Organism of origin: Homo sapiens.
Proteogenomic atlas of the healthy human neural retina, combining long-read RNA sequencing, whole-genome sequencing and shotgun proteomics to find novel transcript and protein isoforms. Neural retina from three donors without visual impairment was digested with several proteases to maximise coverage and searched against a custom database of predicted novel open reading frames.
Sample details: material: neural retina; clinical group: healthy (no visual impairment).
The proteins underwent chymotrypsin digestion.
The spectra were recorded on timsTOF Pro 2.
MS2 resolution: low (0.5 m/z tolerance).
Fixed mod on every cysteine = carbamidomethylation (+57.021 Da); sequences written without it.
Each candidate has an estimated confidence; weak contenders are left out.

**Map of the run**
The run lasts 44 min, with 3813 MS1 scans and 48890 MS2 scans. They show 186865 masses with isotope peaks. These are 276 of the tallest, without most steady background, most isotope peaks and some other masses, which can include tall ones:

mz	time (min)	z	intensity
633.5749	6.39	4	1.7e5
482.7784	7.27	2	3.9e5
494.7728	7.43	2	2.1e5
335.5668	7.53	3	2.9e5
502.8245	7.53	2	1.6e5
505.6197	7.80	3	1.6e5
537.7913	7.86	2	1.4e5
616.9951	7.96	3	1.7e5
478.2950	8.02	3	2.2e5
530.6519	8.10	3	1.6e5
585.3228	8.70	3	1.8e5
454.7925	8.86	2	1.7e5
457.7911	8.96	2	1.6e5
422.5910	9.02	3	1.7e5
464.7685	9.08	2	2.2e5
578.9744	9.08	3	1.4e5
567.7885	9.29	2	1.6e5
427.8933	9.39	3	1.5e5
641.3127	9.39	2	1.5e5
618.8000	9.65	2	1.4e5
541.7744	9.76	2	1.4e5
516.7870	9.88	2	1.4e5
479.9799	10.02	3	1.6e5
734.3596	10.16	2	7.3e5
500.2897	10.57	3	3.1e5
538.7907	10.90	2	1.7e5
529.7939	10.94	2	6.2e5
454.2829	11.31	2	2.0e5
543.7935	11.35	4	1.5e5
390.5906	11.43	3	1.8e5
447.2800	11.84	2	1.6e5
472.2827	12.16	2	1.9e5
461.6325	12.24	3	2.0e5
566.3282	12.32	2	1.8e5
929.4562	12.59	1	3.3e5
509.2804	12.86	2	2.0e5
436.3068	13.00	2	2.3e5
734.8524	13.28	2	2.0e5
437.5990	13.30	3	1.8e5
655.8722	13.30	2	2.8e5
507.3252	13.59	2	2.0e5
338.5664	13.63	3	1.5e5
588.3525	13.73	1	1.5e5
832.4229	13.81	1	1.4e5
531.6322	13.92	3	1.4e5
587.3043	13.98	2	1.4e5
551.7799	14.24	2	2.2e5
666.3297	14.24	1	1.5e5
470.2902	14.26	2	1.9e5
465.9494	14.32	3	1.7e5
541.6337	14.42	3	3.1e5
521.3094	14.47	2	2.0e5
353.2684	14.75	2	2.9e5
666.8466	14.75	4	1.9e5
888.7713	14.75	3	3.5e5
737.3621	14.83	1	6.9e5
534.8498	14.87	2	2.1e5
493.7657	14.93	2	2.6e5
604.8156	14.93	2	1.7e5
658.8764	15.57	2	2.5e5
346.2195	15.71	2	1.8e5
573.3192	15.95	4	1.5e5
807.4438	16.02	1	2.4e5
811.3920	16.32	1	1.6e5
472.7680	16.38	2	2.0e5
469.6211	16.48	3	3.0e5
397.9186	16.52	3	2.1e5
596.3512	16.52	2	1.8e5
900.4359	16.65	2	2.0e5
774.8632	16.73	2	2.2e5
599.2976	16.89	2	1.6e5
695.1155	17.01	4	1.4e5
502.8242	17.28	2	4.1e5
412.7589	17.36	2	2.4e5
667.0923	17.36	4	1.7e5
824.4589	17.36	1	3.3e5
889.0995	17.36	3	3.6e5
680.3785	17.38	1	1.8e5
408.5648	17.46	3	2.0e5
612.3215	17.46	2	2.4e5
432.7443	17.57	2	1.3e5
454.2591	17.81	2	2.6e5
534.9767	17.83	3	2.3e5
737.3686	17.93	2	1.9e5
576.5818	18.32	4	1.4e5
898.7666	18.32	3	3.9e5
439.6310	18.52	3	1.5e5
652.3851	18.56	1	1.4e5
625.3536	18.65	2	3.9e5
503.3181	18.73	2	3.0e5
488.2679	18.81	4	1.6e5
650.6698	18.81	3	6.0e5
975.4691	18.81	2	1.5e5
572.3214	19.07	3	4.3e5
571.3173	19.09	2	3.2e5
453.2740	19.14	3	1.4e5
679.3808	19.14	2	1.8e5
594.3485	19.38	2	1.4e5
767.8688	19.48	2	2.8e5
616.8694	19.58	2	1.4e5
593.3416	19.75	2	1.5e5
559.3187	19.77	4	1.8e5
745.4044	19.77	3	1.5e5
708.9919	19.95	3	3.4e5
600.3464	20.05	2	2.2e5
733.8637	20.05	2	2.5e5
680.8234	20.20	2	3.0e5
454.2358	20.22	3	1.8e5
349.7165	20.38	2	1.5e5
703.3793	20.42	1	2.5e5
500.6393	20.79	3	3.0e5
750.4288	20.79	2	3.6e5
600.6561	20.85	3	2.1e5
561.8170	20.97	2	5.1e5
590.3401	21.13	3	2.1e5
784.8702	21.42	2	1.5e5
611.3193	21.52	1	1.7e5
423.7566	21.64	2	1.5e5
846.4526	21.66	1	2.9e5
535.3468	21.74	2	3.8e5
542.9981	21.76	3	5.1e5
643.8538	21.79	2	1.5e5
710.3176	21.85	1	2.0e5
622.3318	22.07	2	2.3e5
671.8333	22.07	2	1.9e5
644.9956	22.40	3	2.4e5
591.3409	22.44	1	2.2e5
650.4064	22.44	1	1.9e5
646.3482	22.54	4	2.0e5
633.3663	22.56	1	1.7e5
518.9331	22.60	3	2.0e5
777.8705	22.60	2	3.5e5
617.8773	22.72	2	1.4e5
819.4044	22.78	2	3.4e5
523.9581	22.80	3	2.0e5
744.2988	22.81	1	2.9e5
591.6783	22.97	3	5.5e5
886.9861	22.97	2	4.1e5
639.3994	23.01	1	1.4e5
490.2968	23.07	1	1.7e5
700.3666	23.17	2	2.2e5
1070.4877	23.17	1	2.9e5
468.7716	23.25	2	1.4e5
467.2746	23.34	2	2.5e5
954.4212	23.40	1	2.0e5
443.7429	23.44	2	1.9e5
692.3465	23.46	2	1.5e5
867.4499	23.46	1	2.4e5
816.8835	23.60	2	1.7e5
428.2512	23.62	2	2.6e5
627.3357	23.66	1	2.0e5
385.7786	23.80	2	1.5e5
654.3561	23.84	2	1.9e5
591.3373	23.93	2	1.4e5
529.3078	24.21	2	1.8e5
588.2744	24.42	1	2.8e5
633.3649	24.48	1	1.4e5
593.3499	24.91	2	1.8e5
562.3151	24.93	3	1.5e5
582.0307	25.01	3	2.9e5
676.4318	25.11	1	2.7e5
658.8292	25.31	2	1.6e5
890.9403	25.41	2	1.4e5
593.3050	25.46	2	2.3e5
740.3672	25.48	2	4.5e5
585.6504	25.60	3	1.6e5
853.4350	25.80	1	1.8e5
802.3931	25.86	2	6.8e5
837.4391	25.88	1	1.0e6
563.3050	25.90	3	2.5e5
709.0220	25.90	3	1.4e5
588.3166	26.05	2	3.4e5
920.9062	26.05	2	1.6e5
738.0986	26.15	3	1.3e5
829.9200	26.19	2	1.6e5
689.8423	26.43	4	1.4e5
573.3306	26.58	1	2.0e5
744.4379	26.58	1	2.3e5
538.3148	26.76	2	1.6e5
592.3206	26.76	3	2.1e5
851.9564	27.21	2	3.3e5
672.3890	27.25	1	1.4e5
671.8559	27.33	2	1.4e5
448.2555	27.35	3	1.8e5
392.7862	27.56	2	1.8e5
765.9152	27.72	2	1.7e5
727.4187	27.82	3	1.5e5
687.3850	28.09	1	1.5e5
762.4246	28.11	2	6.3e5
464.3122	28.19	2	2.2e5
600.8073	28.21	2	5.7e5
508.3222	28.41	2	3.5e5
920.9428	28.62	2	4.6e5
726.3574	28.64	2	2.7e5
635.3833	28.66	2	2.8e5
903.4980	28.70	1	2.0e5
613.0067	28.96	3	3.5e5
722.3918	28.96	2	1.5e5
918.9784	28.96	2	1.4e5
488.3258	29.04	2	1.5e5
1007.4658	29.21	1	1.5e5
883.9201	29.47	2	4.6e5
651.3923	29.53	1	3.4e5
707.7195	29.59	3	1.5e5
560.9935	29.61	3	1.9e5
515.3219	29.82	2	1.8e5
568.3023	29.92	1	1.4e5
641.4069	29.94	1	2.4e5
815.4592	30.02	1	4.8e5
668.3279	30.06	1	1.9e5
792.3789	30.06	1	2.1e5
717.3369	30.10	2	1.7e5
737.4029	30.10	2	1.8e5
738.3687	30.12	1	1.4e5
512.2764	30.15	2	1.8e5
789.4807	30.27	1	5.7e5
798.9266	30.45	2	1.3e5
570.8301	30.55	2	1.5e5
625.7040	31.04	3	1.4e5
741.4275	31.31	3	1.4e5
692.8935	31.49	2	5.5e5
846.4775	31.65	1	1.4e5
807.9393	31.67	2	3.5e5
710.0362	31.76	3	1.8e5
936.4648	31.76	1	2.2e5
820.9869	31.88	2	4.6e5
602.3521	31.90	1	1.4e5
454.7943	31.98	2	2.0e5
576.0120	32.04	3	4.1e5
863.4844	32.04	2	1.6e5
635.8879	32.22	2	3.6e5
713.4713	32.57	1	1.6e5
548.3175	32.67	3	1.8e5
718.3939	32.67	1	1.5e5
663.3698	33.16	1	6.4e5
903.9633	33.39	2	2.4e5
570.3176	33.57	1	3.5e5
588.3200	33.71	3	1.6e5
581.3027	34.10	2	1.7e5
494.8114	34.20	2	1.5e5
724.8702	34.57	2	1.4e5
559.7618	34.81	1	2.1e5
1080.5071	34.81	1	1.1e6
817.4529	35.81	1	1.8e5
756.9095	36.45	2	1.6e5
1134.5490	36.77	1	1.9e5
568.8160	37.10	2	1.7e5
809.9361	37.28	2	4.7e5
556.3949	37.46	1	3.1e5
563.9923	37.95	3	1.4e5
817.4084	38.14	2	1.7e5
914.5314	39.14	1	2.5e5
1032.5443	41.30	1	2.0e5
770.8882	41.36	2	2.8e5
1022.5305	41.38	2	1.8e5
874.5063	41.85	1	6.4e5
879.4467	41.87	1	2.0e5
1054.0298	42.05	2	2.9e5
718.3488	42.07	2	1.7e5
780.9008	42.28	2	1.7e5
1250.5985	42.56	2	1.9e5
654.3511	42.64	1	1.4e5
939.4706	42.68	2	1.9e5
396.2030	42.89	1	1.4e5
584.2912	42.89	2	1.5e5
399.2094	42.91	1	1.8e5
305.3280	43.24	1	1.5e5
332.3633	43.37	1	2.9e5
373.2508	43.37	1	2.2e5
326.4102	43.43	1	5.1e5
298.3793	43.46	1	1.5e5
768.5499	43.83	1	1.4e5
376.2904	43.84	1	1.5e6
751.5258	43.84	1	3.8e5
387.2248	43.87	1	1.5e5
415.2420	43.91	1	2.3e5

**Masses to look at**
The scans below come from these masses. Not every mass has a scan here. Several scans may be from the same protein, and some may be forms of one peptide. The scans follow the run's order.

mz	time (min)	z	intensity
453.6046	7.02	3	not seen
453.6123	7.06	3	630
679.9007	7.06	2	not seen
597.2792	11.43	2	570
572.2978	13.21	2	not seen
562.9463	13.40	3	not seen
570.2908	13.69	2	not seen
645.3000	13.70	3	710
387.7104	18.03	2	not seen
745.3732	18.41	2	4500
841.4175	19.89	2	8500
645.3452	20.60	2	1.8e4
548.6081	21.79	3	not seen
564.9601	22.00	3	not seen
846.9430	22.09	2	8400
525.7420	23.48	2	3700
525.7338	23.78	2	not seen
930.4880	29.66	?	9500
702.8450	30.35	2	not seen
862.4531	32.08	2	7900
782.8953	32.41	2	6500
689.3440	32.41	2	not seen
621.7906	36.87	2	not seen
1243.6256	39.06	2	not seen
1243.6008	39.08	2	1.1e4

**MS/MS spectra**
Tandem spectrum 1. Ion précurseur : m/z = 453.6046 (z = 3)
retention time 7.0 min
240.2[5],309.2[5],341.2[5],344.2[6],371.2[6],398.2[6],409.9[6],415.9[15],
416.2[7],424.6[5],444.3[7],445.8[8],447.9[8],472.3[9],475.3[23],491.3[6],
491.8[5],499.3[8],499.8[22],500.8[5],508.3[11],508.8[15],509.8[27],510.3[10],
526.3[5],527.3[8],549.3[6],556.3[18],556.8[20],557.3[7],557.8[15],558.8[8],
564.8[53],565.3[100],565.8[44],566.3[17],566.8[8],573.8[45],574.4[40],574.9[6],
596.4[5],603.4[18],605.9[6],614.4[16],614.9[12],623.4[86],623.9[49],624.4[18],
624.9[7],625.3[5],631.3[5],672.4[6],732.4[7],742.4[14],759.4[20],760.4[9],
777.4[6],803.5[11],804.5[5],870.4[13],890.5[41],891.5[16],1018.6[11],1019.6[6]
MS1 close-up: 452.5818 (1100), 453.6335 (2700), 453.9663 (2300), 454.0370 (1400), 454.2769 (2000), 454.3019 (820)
Marked peaks: 475.3 -> y4, 603.4 -> y5, 732.4 -> y6, 803.5 -> y7, 890.5 -> y8, 445.8 -> y8++, 1018.6 -> y9, 509.8 -> y9++, 573.8 -> y10++, 623.4 -> y11++, 415.9 -> y11+++, 341.2 -> b3, 556.3 -> b5, 371.2 -> y3-NH3, 564.8 -> y10-H2O++, 614.4 -> b11++ or y11-H2O++, 804.5 -> y7 iso1, 891.5 -> y8 iso1, 1019.6 -> y9 iso1
Matches:
1) LVQKSAEKSQKL | 0.99

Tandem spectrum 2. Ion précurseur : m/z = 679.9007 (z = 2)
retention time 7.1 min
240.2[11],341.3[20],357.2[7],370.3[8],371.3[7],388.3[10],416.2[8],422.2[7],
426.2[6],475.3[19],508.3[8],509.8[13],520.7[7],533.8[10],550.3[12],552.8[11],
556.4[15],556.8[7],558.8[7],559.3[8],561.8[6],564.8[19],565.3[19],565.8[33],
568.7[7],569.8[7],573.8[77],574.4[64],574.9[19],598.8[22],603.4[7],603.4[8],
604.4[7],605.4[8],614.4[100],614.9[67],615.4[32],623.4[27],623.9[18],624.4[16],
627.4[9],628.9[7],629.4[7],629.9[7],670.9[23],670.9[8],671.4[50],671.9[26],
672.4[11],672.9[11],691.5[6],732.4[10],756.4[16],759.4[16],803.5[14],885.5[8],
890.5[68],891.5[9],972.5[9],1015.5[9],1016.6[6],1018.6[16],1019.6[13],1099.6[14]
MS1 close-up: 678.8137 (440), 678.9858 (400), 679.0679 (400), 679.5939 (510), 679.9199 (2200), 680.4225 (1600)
Same neutral mass as scan 1, at another charge and at about the same time. Recurring here: that scan's y5, y6, y7, y8, y9, y9++, y10++ and y11++.
Marked peaks: 388.3 -> y3, 475.3 -> y4, 603.4 -> y5, 732.4 -> y6, 803.5 -> y7, 890.5 -> y8, 1018.6 -> y9, 509.8 -> y9++, 573.8 -> y10++, 623.4 -> y11++, 341.3 -> b3, 556.4 -> b5, 627.4 -> b6, 756.4 -> b7, 1099.6 -> b10, 550.3 -> b10++, 370.3 -> y3-H2O, 614.4 -> b11++ or y11-H2O++, 670.9 -> prec-H2O++, 891.5 -> y8 iso1, 1019.6 -> y9 iso1
Matches:
1) LVQKSAEKSQKL | 0.99

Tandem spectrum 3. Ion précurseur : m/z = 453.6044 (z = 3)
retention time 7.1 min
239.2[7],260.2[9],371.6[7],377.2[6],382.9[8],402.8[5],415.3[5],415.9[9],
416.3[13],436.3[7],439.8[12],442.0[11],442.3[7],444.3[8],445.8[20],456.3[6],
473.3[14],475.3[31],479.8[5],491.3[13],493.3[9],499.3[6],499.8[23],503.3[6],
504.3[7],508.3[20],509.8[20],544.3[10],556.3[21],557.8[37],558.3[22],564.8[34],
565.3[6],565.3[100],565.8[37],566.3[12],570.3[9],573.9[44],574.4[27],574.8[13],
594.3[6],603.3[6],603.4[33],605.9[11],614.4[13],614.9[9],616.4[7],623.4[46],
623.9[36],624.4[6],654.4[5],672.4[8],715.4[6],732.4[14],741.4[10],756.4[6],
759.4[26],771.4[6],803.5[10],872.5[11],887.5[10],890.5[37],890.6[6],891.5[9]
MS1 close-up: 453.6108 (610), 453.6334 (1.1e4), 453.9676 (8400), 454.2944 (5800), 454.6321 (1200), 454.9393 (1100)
Same precursor as scan 1 and at about the same time. Shared peaks include that scan's y5, y6, y7, y8, y8++, y9++, y10++ and y11++.
Marked peaks: 260.2 -> y2, 475.3 -> y4, 603.4 -> y5, 732.4 -> y6, 803.5 -> y7, 890.5 -> y8, 445.8 -> y8++, 509.8 -> y9++, 573.9 -> y10++, 623.4 -> y11++, 556.3 -> b5, 756.4 -> b7, 715.4 -> y6-NH3, 872.5 -> y8-H2O, 614.4 -> b11++ or y11-H2O++
Matches:
1) LVQKSAEKSQKL | 0.99

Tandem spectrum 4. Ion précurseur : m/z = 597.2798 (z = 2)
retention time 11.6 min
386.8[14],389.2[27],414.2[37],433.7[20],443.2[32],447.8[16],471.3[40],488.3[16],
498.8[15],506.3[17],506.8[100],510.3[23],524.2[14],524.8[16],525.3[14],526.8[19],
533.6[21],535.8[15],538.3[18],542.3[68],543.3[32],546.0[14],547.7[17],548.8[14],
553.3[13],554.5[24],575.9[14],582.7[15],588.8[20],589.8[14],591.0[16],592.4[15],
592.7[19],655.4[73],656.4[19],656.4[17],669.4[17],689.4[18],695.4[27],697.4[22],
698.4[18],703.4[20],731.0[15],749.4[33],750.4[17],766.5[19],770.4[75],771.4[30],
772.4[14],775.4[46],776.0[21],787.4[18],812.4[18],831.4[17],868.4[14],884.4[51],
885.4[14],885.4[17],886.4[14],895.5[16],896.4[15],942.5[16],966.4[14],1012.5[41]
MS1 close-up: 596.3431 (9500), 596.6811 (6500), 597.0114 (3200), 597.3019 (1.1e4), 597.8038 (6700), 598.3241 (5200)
Marked peaks: 414.2 -> b3, 542.3 -> b4, 655.4 -> b5, 770.4 -> b6, 884.4 -> b7, 1012.5 -> b8, 506.8 -> b8++, 543.3 -> b4 iso1, 656.4 -> b5 iso1, 771.4 -> b6 iso1, 885.4 -> b7 iso1
Matches:
1) RQEQIDNQY | 0.99

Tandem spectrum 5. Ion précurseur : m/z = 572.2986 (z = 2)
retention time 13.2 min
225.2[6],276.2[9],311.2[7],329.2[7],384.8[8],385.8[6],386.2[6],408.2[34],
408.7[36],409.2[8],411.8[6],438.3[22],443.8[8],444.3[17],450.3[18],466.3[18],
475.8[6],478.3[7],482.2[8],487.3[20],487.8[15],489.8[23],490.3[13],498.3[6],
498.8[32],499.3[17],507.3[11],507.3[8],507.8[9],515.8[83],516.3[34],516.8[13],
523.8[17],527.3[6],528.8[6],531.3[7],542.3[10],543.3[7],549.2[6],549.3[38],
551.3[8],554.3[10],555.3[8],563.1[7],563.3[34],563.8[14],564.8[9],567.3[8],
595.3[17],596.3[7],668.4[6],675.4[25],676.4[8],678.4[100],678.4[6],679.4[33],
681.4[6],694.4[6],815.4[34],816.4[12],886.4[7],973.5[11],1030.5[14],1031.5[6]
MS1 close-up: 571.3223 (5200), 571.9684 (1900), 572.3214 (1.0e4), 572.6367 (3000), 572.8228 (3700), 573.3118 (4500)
Marked peaks: 450.3 -> y3, 549.3 -> y4, 678.4 -> y5, 815.4 -> y6, 408.2 -> y6++, 886.4 -> y7, 443.8 -> y7++, 973.5 -> y8, 487.3 -> y8++, 1030.5 -> y9, 515.8 -> y9++, 329.2 -> b4, 466.3 -> b5, 595.3 -> b6, 694.4 -> b7, 489.8 -> b9++, 531.3 -> y4-H2O, 311.2 -> b4-H2O, 438.3 -> a5, 567.3 -> a6, 563.3 -> prec-H2O++, 596.3 -> b6 iso1, 816.4 -> y6 iso1, 1031.5 -> y9 iso1
Matches:
1) LGSAHEVQRF | 0.99

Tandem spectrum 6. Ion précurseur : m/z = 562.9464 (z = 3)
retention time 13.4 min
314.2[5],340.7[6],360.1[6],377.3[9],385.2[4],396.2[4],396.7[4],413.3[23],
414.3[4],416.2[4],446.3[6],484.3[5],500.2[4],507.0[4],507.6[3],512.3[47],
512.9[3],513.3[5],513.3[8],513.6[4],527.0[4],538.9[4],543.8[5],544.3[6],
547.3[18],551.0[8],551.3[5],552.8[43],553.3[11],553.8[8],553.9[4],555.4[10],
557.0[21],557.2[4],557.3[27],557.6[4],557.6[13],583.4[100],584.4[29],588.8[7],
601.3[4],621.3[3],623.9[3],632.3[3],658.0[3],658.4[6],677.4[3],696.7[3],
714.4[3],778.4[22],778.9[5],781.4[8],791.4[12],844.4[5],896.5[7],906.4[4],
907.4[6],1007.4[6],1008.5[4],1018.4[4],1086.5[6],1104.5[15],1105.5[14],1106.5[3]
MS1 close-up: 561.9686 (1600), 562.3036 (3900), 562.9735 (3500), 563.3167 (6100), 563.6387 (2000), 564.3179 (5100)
Marked peaks: 446.3 -> y4, 547.3 -> y5, 791.4 -> y7, 906.4 -> y8, 1007.4 -> y9, 1104.5 -> y10, 552.8 -> y10++, 413.3 -> b3, 512.3 -> b4, 583.4 -> b5, 340.7 -> b6++, 781.4 -> b7, 896.5 -> b8, 621.3 -> b11++, 778.4 -> b14++, 658.4 -> y6-H2O, 1086.5 -> y10-H2O, 385.2 -> a3, 555.4 -> a5, 557.3 -> prec-H2O+++, 414.3 -> b3 iso1, 584.4 -> b5 iso1, 1008.5 -> y9 iso1
Matches:
1) RQQVAPTDDETGKEL | 0.99

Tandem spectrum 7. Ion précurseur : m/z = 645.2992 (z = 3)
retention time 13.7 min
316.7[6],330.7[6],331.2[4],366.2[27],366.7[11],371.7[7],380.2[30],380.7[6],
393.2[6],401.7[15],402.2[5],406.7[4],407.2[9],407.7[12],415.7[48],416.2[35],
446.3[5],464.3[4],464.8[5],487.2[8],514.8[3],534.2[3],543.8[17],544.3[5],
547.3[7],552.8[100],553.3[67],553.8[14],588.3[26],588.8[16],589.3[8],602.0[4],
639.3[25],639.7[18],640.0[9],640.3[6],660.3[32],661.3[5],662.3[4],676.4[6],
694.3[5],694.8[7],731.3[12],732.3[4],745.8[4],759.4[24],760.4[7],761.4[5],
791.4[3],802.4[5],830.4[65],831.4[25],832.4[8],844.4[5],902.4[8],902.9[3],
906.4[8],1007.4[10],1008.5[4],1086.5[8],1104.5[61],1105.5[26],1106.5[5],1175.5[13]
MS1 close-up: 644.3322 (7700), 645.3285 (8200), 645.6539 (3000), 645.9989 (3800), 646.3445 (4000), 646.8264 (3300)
Relative to scan 6, this peptide measures about 247.06 Da heavier. Shared peaks include that scan's y4, y5, y7, y8, y9, y10 and y10++. Shifted by that mass, divided by the ion's charge: that scan's b3 to 660.3 (b5 here), b4 to 759.4 (b6 here), b5 to 830.4 (b7 here), b6++ to 464.3 (b8++ here).
Marked peaks: 446.3 -> y4, 547.3 -> y5, 676.4 -> y6, 791.4 -> y7, 906.4 -> y8, 1007.4 -> y9, 1104.5 -> y10, 552.8 -> y10++, 1175.5 -> y11, 588.3 -> y11++, 660.3 -> b5, 330.7 -> b5++, 759.4 -> b6, 380.2 -> b6++, 830.4 -> b7, 415.7 -> b7++, 464.3 -> b8++, 514.8 -> b9++, 694.3 -> b12++, 1086.5 -> y10-H2O, 543.8 -> y10-H2O++, 731.3 -> a6, 802.4 -> a7, 639.3 -> prec-H2O+++, 661.3 -> b5 iso1, 760.4 -> b6 iso1, 831.4 -> b7 iso1, 1008.5 -> y9 iso1, 1105.5 -> y10 iso1
Matches:
1) SCRQQVAPTDDETGKEL | 0.99

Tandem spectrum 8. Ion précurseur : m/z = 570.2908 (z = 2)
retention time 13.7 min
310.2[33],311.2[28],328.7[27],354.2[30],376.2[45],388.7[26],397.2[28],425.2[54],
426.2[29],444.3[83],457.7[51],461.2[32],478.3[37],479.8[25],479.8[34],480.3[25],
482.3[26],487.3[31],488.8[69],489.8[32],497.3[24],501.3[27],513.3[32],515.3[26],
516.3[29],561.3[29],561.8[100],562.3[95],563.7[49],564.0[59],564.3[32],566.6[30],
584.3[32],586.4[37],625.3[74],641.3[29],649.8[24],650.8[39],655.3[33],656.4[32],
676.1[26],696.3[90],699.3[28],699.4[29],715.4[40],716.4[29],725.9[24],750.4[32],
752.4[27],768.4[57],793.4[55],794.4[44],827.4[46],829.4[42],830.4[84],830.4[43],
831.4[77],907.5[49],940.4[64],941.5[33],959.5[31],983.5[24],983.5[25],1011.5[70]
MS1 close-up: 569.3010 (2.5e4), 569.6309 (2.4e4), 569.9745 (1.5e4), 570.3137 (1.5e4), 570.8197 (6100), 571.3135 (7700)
Marked peaks: 310.2 -> y2, 425.2 -> y3, 625.3 -> y5, 696.3 -> y6, 827.4 -> y7, 940.4 -> y8, 1011.5 -> y9, 444.3 -> b4, 515.3 -> b5, 586.4 -> b6, 715.4 -> b7, 830.4 -> b8, 479.8 -> b9++, 497.3 -> b5-H2O, 561.3 -> prec-H2O++, 941.5 -> y8 iso1
Matches:
1) KALMAAEDKY | 0.99

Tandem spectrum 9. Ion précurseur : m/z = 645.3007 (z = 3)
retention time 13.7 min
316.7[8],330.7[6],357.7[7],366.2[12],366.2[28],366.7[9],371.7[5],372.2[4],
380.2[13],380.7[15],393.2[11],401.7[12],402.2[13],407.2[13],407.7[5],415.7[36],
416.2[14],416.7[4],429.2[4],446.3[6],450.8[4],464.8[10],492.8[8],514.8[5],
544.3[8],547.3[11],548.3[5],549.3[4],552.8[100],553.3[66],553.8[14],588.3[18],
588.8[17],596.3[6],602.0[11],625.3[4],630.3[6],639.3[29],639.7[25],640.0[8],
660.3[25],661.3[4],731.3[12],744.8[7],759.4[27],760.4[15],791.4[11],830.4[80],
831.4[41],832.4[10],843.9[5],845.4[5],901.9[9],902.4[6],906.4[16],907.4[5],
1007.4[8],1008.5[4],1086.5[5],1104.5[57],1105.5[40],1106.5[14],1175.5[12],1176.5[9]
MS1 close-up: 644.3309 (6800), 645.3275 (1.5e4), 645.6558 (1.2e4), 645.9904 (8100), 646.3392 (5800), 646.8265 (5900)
The same precursor as scan 7 and at about the same time. Shared peaks include that scan's y5, y7, y8, y9, y10, y10++, y11 and y11++.
Marked peaks: 446.3 -> y4, 547.3 -> y5, 791.4 -> y7, 906.4 -> y8, 1007.4 -> y9, 1104.5 -> y10, 552.8 -> y10++, 1175.5 -> y11, 588.3 -> y11++, 843.9 -> y15++, 660.3 -> b5, 330.7 -> b5++, 759.4 -> b6, 380.2 -> b6++, 830.4 -> b7, 415.7 -> b7++, 514.8 -> b9++, 744.8 -> b13++, 901.9 -> b16++, 372.2 -> y3-NH3, 429.2 -> y4-NH3, 1086.5 -> y10-H2O, 731.3 -> a6, 639.3 -> prec-H2O+++, 548.3 -> y5 iso1, 661.3 -> b5 iso1, 760.4 -> b6 iso1, 831.4 -> b7 iso1, 907.4 -> y8 iso1, 1008.5 -> y9 iso1, 1105.5 -> y10 iso1, 1176.5 -> y11 iso1
Matches:
1) SCRQQVAPTDDETGKEL | 0.99

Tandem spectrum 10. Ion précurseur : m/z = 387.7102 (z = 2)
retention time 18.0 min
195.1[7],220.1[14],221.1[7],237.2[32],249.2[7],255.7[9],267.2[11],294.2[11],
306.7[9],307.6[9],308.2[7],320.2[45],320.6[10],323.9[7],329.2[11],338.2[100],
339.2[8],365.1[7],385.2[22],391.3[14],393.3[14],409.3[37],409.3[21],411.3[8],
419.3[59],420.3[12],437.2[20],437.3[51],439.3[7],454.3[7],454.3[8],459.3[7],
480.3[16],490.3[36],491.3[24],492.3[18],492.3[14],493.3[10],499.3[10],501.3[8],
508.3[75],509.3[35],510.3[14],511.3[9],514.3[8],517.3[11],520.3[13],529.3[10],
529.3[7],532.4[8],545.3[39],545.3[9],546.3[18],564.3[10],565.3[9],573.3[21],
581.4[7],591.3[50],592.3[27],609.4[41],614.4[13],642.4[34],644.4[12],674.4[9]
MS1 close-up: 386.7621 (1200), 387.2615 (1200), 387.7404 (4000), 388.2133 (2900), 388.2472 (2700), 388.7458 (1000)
Marked peaks: 267.2 -> y2, 437.3 -> y4, 237.2 -> b2, 508.3 -> b5, 609.4 -> b6, 249.2 -> y2-H2O, 520.3 -> y5-H2O, 320.2 -> b3-H2O, 419.3 -> b4-H2O, 490.3 -> b5-H2O, 591.3 -> b6-H2O, 581.4 -> a6, 338.2 -> y3 or b3, 420.3 -> b4-H2O iso1, 509.3 -> b5 iso1
Matches:
1) VHTVATF | 0.60
2) HVVTATF | 0.40

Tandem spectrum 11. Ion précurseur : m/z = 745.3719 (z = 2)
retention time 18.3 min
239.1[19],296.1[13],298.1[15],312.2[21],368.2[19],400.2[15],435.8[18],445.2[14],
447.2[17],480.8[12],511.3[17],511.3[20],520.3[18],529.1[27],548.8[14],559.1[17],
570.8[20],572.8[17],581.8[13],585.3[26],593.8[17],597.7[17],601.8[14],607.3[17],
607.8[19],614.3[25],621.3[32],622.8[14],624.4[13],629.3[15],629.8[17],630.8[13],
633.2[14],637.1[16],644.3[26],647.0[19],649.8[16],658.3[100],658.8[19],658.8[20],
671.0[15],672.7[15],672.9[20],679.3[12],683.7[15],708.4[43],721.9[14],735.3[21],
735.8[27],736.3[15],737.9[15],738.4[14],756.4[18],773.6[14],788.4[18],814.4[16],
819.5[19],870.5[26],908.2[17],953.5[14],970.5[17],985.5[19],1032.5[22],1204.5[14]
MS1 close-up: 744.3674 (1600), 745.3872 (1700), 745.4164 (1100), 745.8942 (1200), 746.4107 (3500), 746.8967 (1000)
Marked peaks: 520.3 -> y5, 621.3 -> y6, 614.3 -> b5, 756.4 -> b7, 970.5 -> b9, 658.3 -> b12++, 738.4 -> b7-H2O, 953.5 -> b9-NH3
Matches:
1) INEKEAALTSEEVG | 0.99

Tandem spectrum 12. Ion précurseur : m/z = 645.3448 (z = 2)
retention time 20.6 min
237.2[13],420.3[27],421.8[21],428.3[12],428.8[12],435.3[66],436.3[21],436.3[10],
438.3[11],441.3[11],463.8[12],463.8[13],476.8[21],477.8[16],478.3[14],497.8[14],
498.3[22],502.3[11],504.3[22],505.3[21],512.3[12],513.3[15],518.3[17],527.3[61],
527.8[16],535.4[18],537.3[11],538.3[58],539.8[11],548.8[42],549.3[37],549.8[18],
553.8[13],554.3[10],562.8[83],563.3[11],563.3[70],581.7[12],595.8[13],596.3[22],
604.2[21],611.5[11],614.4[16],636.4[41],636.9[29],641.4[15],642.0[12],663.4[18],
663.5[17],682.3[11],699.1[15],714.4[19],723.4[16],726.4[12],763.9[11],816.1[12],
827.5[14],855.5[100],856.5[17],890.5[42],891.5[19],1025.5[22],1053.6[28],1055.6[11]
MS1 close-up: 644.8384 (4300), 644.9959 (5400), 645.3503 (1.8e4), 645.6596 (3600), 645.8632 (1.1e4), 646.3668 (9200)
Marked peaks: 237.2 -> y2, 435.3 -> y4, 890.5 -> y8, 538.3 -> y10++, 595.8 -> y11++, 855.5 -> b8, 1053.6 -> b10, 527.3 -> b10++, 562.8 -> b11++, 636.4 -> prec-H2O++, 436.3 -> y4 iso1, 856.5 -> b8 iso1, 891.5 -> y8 iso1
Matches:
1) VDGKGRELPTAF | 0.99

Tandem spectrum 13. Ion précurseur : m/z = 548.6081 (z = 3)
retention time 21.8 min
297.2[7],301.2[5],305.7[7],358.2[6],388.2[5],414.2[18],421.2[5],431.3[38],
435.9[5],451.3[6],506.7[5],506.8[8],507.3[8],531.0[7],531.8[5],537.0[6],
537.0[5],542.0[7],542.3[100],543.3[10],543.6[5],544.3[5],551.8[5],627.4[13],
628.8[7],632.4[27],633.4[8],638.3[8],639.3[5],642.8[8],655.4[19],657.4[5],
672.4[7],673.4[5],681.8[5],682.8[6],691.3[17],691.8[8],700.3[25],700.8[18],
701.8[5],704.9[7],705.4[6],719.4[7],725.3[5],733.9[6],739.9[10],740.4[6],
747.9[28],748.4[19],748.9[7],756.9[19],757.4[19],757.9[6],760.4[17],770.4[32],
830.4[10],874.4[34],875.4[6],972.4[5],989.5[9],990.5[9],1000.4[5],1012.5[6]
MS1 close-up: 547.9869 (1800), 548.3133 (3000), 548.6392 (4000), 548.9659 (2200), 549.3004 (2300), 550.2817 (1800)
Relative to scan 4, this peptide measures about 450.26 Da heavier. Shared peaks include that scan's b3, b4, b5, b6, b8 and b8++.
Marked peaks: 632.4 -> y5, 760.4 -> y6, 874.4 -> y7, 989.5 -> y8, 551.8 -> y9++, 414.2 -> b3, 542.3 -> b4, 655.4 -> b5, 770.4 -> b6, 1012.5 -> b8, 506.8 -> b8++, 700.3 -> b11++, 756.9 -> b12++, 451.3 -> y4-H2O, 638.3 -> b5-NH3, 691.3 -> b11-H2O++, 747.9 -> b12-H2O++, 627.4 -> a5, 543.3 -> b4 iso1, 633.4 -> y5 iso1, 875.4 -> y7 iso1
Matches:
1) RQEQIDNQYHSLL | 0.99

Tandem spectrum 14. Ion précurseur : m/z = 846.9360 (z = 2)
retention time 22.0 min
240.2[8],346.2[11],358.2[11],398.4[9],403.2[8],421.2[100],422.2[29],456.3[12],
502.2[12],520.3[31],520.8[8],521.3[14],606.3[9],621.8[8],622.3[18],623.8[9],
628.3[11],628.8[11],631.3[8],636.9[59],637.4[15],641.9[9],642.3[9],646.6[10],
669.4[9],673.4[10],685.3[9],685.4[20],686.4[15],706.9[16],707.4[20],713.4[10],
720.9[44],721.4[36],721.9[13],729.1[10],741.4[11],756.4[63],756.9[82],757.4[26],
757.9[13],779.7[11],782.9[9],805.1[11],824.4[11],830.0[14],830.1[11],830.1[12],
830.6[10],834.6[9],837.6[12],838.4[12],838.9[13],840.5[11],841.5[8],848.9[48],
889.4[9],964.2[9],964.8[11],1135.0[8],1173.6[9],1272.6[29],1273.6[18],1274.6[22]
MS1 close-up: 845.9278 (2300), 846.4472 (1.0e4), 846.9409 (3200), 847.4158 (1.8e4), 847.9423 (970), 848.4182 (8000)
Marked peaks: 421.2 -> y4, 520.3 -> y5, 782.9 -> y14++, 456.3 -> b4, 685.4 -> b6, 1173.6 -> b10, 1272.6 -> b11, 636.9 -> b11++, 720.9 -> b13++, 756.4 -> b14++, 403.2 -> y4-H2O, 502.2 -> y5-H2O, 824.4 -> b7-NH3, 422.2 -> y4 iso1, 1273.6 -> b11 iso1
Matches:
1) KVEVNDRQGFVPAAY | 0.99

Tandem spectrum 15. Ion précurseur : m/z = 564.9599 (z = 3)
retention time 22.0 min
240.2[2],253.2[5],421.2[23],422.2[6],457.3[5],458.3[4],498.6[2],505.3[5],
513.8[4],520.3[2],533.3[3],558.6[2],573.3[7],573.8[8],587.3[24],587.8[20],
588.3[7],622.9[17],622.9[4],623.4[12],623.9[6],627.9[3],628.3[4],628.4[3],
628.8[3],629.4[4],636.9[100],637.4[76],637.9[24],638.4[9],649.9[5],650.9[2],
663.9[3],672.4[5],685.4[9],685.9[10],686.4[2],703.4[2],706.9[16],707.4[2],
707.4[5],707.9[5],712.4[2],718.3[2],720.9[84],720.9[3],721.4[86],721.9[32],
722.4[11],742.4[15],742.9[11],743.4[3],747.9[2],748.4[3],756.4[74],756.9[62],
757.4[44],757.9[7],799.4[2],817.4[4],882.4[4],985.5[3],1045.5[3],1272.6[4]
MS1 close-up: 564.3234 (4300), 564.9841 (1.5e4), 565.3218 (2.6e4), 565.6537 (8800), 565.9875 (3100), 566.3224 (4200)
Same neutral mass as scan 14, at another charge and at about the same time. Recurring here: scan 14's b11, b11++, b13++, b14++, y4 and y5.
Marked peaks: 253.2 -> y2, 421.2 -> y4, 520.3 -> y5, 513.8 -> b9++, 587.3 -> b10++, 1272.6 -> b11, 636.9 -> b11++, 720.9 -> b13++, 756.4 -> b14++, 685.4 -> b6 or b12++, 422.2 -> y4 iso1
Matches:
1) KVEVNDRQGFVPAAY | 0.90

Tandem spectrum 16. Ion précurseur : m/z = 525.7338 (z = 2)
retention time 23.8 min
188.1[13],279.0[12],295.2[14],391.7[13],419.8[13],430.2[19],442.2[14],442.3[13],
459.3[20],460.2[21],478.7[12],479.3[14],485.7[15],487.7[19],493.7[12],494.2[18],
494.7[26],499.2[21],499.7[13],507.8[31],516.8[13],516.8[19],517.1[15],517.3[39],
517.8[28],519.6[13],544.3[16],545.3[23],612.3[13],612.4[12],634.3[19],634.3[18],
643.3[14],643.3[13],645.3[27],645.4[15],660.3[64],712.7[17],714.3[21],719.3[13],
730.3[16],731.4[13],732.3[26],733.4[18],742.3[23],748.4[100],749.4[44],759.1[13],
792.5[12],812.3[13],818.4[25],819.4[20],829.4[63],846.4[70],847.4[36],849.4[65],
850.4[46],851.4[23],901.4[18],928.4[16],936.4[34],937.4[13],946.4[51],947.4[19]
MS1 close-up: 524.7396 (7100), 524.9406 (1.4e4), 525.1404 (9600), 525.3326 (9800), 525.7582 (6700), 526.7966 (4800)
Marked peaks: 634.3 -> y4, 748.4 -> y5, 849.4 -> y6, 936.4 -> y7, 545.3 -> b5, 660.3 -> b6, 846.4 -> b7, 730.3 -> y5-H2O, 643.3 -> b6-NH3, 829.4 -> b7-NH3, 516.8 -> prec-H2O++, 749.4 -> y5 iso1, 847.4 -> b7 iso1, 850.4 -> y6 iso1, 937.4 -> y7 iso1
Matches:
1) NSTNKDWW | 0.99

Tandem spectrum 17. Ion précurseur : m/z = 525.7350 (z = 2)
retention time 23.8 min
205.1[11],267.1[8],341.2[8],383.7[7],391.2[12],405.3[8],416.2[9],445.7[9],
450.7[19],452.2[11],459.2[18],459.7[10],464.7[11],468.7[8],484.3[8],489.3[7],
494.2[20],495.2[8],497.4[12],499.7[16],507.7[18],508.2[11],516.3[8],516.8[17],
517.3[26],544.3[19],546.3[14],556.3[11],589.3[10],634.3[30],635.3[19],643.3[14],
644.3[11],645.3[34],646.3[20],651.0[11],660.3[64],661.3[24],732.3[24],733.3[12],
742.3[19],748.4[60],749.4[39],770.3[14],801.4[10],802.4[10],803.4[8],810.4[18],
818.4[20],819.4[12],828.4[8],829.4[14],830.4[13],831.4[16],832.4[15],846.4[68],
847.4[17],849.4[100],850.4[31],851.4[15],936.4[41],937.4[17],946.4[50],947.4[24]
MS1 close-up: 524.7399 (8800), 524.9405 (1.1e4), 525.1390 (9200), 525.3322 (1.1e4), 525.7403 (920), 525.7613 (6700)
Same precursor as scan 16 and at about the same time. Shared peaks include that scan's b6, b7, y4, y5, y6 and y7.
Marked peaks: 205.1 -> y1, 391.2 -> y2, 634.3 -> y4, 748.4 -> y5, 849.4 -> y6, 936.4 -> y7, 468.7 -> y7++, 660.3 -> b6, 846.4 -> b7, 489.3 -> y3-NH3, 831.4 -> y6-H2O, 643.3 -> b6-NH3, 828.4 -> b7-H2O, 829.4 -> b7-NH3, 818.4 -> a7, 516.8 -> prec-H2O++, 661.3 -> b6 iso1, 847.4 -> b7 iso1, 850.4 -> y6 iso1, 937.4 -> y7 iso1
Matches:
1) NSTNKDWW | 0.99

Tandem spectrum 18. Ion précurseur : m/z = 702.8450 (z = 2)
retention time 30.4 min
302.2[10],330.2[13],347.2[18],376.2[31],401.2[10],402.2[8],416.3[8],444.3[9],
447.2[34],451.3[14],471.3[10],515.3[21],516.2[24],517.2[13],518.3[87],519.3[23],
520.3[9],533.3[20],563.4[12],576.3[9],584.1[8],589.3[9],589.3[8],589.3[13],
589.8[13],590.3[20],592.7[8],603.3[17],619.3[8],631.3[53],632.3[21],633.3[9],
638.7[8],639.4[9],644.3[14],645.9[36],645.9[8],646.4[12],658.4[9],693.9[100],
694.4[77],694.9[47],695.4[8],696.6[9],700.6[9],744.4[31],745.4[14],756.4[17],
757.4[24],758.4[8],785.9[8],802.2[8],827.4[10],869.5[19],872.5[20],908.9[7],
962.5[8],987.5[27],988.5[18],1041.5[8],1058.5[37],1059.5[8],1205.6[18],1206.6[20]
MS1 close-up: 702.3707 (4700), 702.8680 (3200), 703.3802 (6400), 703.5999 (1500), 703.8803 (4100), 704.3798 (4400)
Marked peaks: 376.2 -> y3, 447.2 -> y4, 518.3 -> y5, 631.3 -> y6, 744.4 -> y7, 872.5 -> y8, 987.5 -> y9, 1058.5 -> y10, 1205.6 -> y11, 347.2 -> b3, 533.3 -> b5, 1041.5 -> y10-NH3, 330.2 -> b3-NH3, 401.2 -> b4-NH3, 515.3 -> b5-H2O, 516.2 -> b5-NH3, 644.3 -> b6-NH3, 756.4 -> b7-H2O, 757.4 -> b7-NH3, 869.5 -> b8-H2O, 1206.6 -> b12-NH3, 603.3 -> y11++ or b12-H2O++, 693.9 -> prec-H2O++, 519.3 -> y5 iso1, 632.3 -> y6 iso1, 745.4 -> y7 iso1, 758.4 -> b7-NH3 iso1, 988.5 -> y9 iso1, 1059.5 -> y10 iso1
Matches:
1) QAFADQLIAAGHY | 0.99

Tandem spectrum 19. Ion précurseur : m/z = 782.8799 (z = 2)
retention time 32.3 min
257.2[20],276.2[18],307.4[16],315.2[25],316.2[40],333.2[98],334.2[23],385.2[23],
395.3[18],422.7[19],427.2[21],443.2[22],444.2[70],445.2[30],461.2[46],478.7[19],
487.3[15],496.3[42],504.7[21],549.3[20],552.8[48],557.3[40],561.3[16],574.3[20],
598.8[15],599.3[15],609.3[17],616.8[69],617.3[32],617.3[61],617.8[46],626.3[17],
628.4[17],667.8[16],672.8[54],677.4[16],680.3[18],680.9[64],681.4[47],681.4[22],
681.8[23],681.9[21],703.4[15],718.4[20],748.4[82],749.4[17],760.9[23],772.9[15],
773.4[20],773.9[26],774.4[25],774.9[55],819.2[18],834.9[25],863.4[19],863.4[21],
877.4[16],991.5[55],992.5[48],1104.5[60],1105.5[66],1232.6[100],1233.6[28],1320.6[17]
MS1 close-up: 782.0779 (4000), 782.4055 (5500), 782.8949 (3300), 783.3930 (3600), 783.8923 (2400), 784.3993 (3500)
Marked peaks: 333.2 -> y2, 461.2 -> y3, 574.3 -> y4, 703.4 -> y5, 1320.6 -> y10, 677.4 -> b5, 748.4 -> b6, 991.5 -> b8, 496.3 -> b8++, 1104.5 -> b9, 552.8 -> b9++, 1232.6 -> b10, 616.8 -> b10++, 680.9 -> b11++, 315.2 -> y2-H2O, 316.2 -> y2-NH3, 443.2 -> y3-H2O, 444.2 -> y3-NH3, 557.3 -> y4-NH3, 773.9 -> prec-H2O++, 749.4 -> b6 iso1, 1233.6 -> b10 iso1
Matches:
1) MLFREANELQQW | 0.99

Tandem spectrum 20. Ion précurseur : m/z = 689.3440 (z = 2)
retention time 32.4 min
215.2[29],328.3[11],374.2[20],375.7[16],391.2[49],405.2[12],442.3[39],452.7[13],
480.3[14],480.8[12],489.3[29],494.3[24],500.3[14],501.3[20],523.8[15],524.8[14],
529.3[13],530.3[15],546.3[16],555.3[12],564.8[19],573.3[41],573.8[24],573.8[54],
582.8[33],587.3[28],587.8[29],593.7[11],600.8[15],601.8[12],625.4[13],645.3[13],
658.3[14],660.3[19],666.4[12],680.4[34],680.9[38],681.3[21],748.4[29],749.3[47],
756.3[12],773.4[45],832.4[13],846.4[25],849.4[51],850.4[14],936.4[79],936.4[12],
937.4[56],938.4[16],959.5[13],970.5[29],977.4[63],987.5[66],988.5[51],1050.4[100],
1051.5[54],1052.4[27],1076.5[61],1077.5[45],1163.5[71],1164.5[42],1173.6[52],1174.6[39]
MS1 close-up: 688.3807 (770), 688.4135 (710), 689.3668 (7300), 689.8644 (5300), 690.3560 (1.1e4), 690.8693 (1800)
Compared with scan 17, the neutral mass is about 327.22 Da heavier. Recurring here: scan 17's y2, y5, y6 and y7. Moved by the same mass: that scan's b6 to 987.5 (b9 here), b7 to 1173.6 (b10 here).
Marked peaks: 391.2 -> y2, 748.4 -> y5, 849.4 -> y6, 936.4 -> y7, 1050.4 -> y8, 1163.5 -> y9, 215.2 -> b2, 328.3 -> b3, 442.3 -> b4, 529.3 -> b5, 987.5 -> b9, 494.3 -> b9++, 1173.6 -> b10, 587.3 -> b10++, 832.4 -> y6-NH3, 970.5 -> b9-NH3, 501.3 -> a5, 680.4 -> prec-H2O++, 850.4 -> y6 iso1, 988.5 -> b9 iso1, 1051.5 -> y8 iso1, 1164.5 -> y9 iso1, 1174.6 -> b10 iso1
Matches:
1) TLLNSTNKDWW | 0.99

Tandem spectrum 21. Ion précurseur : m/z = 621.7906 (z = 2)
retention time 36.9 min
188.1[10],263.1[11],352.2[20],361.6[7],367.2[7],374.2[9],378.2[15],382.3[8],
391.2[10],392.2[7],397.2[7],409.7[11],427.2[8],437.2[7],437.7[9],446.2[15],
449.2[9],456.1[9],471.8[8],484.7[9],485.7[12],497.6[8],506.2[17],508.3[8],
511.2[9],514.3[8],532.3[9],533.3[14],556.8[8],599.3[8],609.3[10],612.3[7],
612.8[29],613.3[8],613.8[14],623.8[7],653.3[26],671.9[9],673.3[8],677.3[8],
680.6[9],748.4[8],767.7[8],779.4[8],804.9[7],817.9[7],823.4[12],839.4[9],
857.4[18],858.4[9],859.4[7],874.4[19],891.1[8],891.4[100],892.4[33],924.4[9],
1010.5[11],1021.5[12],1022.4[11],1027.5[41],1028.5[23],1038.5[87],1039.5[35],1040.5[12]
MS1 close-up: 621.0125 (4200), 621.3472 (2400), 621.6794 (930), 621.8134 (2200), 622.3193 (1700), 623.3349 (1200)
Marked peaks: 352.2 -> y2, 857.4 -> y6, 485.7 -> y7++, 1027.5 -> y8, 514.3 -> b5, 891.4 -> b8, 446.2 -> b8++, 1038.5 -> b9, 449.2 -> y3-H2O, 839.4 -> y6-H2O, 612.3 -> b6-NH3, 874.4 -> b8-NH3, 1021.5 -> b9-NH3, 188.1 -> a2, 748.4 -> a7, 1010.5 -> y8-NH3 or a9, 612.8 -> prec-H2O++, 858.4 -> y6 iso1, 892.4 -> b8 iso1, 1028.5 -> y8 iso1, 1039.5 -> b9 iso1
Matches:
1) NTGIKDFDFW | 0.99

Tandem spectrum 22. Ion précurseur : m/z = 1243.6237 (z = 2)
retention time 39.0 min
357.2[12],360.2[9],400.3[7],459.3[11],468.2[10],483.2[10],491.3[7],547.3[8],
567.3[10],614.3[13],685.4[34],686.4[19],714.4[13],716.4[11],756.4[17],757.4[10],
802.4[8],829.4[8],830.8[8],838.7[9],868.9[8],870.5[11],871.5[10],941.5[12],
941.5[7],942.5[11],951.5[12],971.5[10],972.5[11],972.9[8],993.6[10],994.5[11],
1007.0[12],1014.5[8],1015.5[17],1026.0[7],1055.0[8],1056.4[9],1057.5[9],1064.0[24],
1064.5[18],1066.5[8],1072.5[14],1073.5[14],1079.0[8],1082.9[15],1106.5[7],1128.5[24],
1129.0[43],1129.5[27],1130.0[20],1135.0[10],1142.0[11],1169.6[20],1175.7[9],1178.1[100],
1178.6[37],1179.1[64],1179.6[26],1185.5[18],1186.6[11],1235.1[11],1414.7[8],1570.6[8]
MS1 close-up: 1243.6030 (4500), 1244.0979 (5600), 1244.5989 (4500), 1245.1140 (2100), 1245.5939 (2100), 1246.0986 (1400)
Marked peaks: 360.2 -> y3, 459.3 -> y4, 716.4 -> y6, 829.4 -> y7, 1015.5 -> y9, 1072.5 -> y10, 357.2 -> b3, 614.3 -> b5, 685.4 -> b6, 756.4 -> b7, 1057.5 -> b10, 1414.7 -> b13, 1014.5 -> b19++, 1064.0 -> b20++, 1129.0 -> b21++, 468.2 -> b4-NH3, 1169.6 -> b11-NH3, 941.5 -> b18-H2O++, 1178.1 -> b22++ or y22-H2O++, 686.4 -> b6 iso1, 757.4 -> b7 iso1
Matches:
1) INEKEAALTSEEVGADLEQVEVL | 0.99

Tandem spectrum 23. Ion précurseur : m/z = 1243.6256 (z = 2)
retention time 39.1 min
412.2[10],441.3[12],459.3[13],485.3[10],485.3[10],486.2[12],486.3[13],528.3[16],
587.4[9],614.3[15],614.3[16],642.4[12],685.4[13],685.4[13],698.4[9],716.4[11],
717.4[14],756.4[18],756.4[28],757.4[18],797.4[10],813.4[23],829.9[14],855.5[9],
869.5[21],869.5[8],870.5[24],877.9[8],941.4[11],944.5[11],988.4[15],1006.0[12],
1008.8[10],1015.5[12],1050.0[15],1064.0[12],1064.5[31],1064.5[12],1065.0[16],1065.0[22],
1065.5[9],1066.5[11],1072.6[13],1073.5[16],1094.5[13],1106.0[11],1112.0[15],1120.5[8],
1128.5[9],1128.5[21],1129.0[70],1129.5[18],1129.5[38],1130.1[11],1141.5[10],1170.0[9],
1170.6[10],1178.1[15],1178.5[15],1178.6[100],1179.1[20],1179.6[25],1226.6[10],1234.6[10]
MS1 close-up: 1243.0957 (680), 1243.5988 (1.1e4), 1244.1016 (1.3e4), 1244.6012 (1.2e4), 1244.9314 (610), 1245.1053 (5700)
Same precursor as scan 22 and at about the same time. The peaks in common include scan 22's b6, b7, b20++, b21++, y4, y6, y9 and y10.
Marked peaks: 459.3 -> y4, 587.4 -> y5, 716.4 -> y6, 944.5 -> y8, 1015.5 -> y9, 1072.6 -> y10, 485.3 -> b4, 614.3 -> b5, 685.4 -> b6, 756.4 -> b7, 869.5 -> b8, 1064.5 -> b20++, 1129.0 -> b21++, 441.3 -> y4-H2O, 698.4 -> y6-H2O, 1178.6 -> b22++ or y22-H2O++, 1234.6 -> prec-H2O++
Matches:
1) INEKEAALTSEEVGADLEQVEVL | 0.99

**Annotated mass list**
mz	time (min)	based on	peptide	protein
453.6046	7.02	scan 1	LVQKSAEKSQKL	SPTAN1
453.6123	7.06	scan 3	LVQKSAEKSQKL	SPTAN1
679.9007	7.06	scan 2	LVQKSAEKSQKL	SPTAN1
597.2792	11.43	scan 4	RQEQIDNQY	a variant or close relative of SPTAN1
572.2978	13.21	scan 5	LGSAHEVQRF	SPTAN1
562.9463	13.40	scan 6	RQQVAPTDDETGKEL	SPTAN1
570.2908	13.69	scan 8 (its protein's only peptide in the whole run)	KALMAAEDKY	TPM1 (or a close relative) (rests on one peptide)
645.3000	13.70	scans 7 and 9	SCRQQVAPTDDETGKEL	SPTAN1
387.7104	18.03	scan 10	VHTVATF (uncertain)	SPTAN1, if the peptide is right
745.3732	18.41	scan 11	INEKEAALTSEEVG	SPTAN1
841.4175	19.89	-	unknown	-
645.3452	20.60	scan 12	VDGKGRELPTAF	SPTAN1
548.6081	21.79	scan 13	RQEQIDNQYHSLL	a variant or close relative of SPTAN1
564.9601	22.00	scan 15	KVEVNDRQGFVPAAY	SPTAN1
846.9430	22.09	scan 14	KVEVNDRQGFVPAAY	SPTAN1
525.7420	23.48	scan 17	NSTNKDWW	SPTAN1
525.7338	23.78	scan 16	NSTNKDWW	SPTAN1
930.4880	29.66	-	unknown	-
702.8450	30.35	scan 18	QAFADQLIAAGHY	SPTAN1
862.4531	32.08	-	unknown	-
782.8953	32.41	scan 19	MLFREANELQQW	SPTAN1
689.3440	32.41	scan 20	TLLNSTNKDWW	SPTAN1
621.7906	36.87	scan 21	NTGIKDFDFW	SPTAN1
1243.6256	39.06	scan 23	INEKEAALTSEEVGADLEQVEVL	SPTAN1
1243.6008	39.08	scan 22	INEKEAALTSEEVGADLEQVEVL	SPTAN1

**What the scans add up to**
- Scans 1, 2, 3, 4, 5, 6, 7, 9, 11, 12, 13, 14, 15, 16, 17, 18, 19, 20, 21, 22 and 23: 15 peptides of Spectrin alpha chain, non-erythrocytic 1 (SPTAN1, Q13813) or of its close relatives. Scan 10 may belong here too.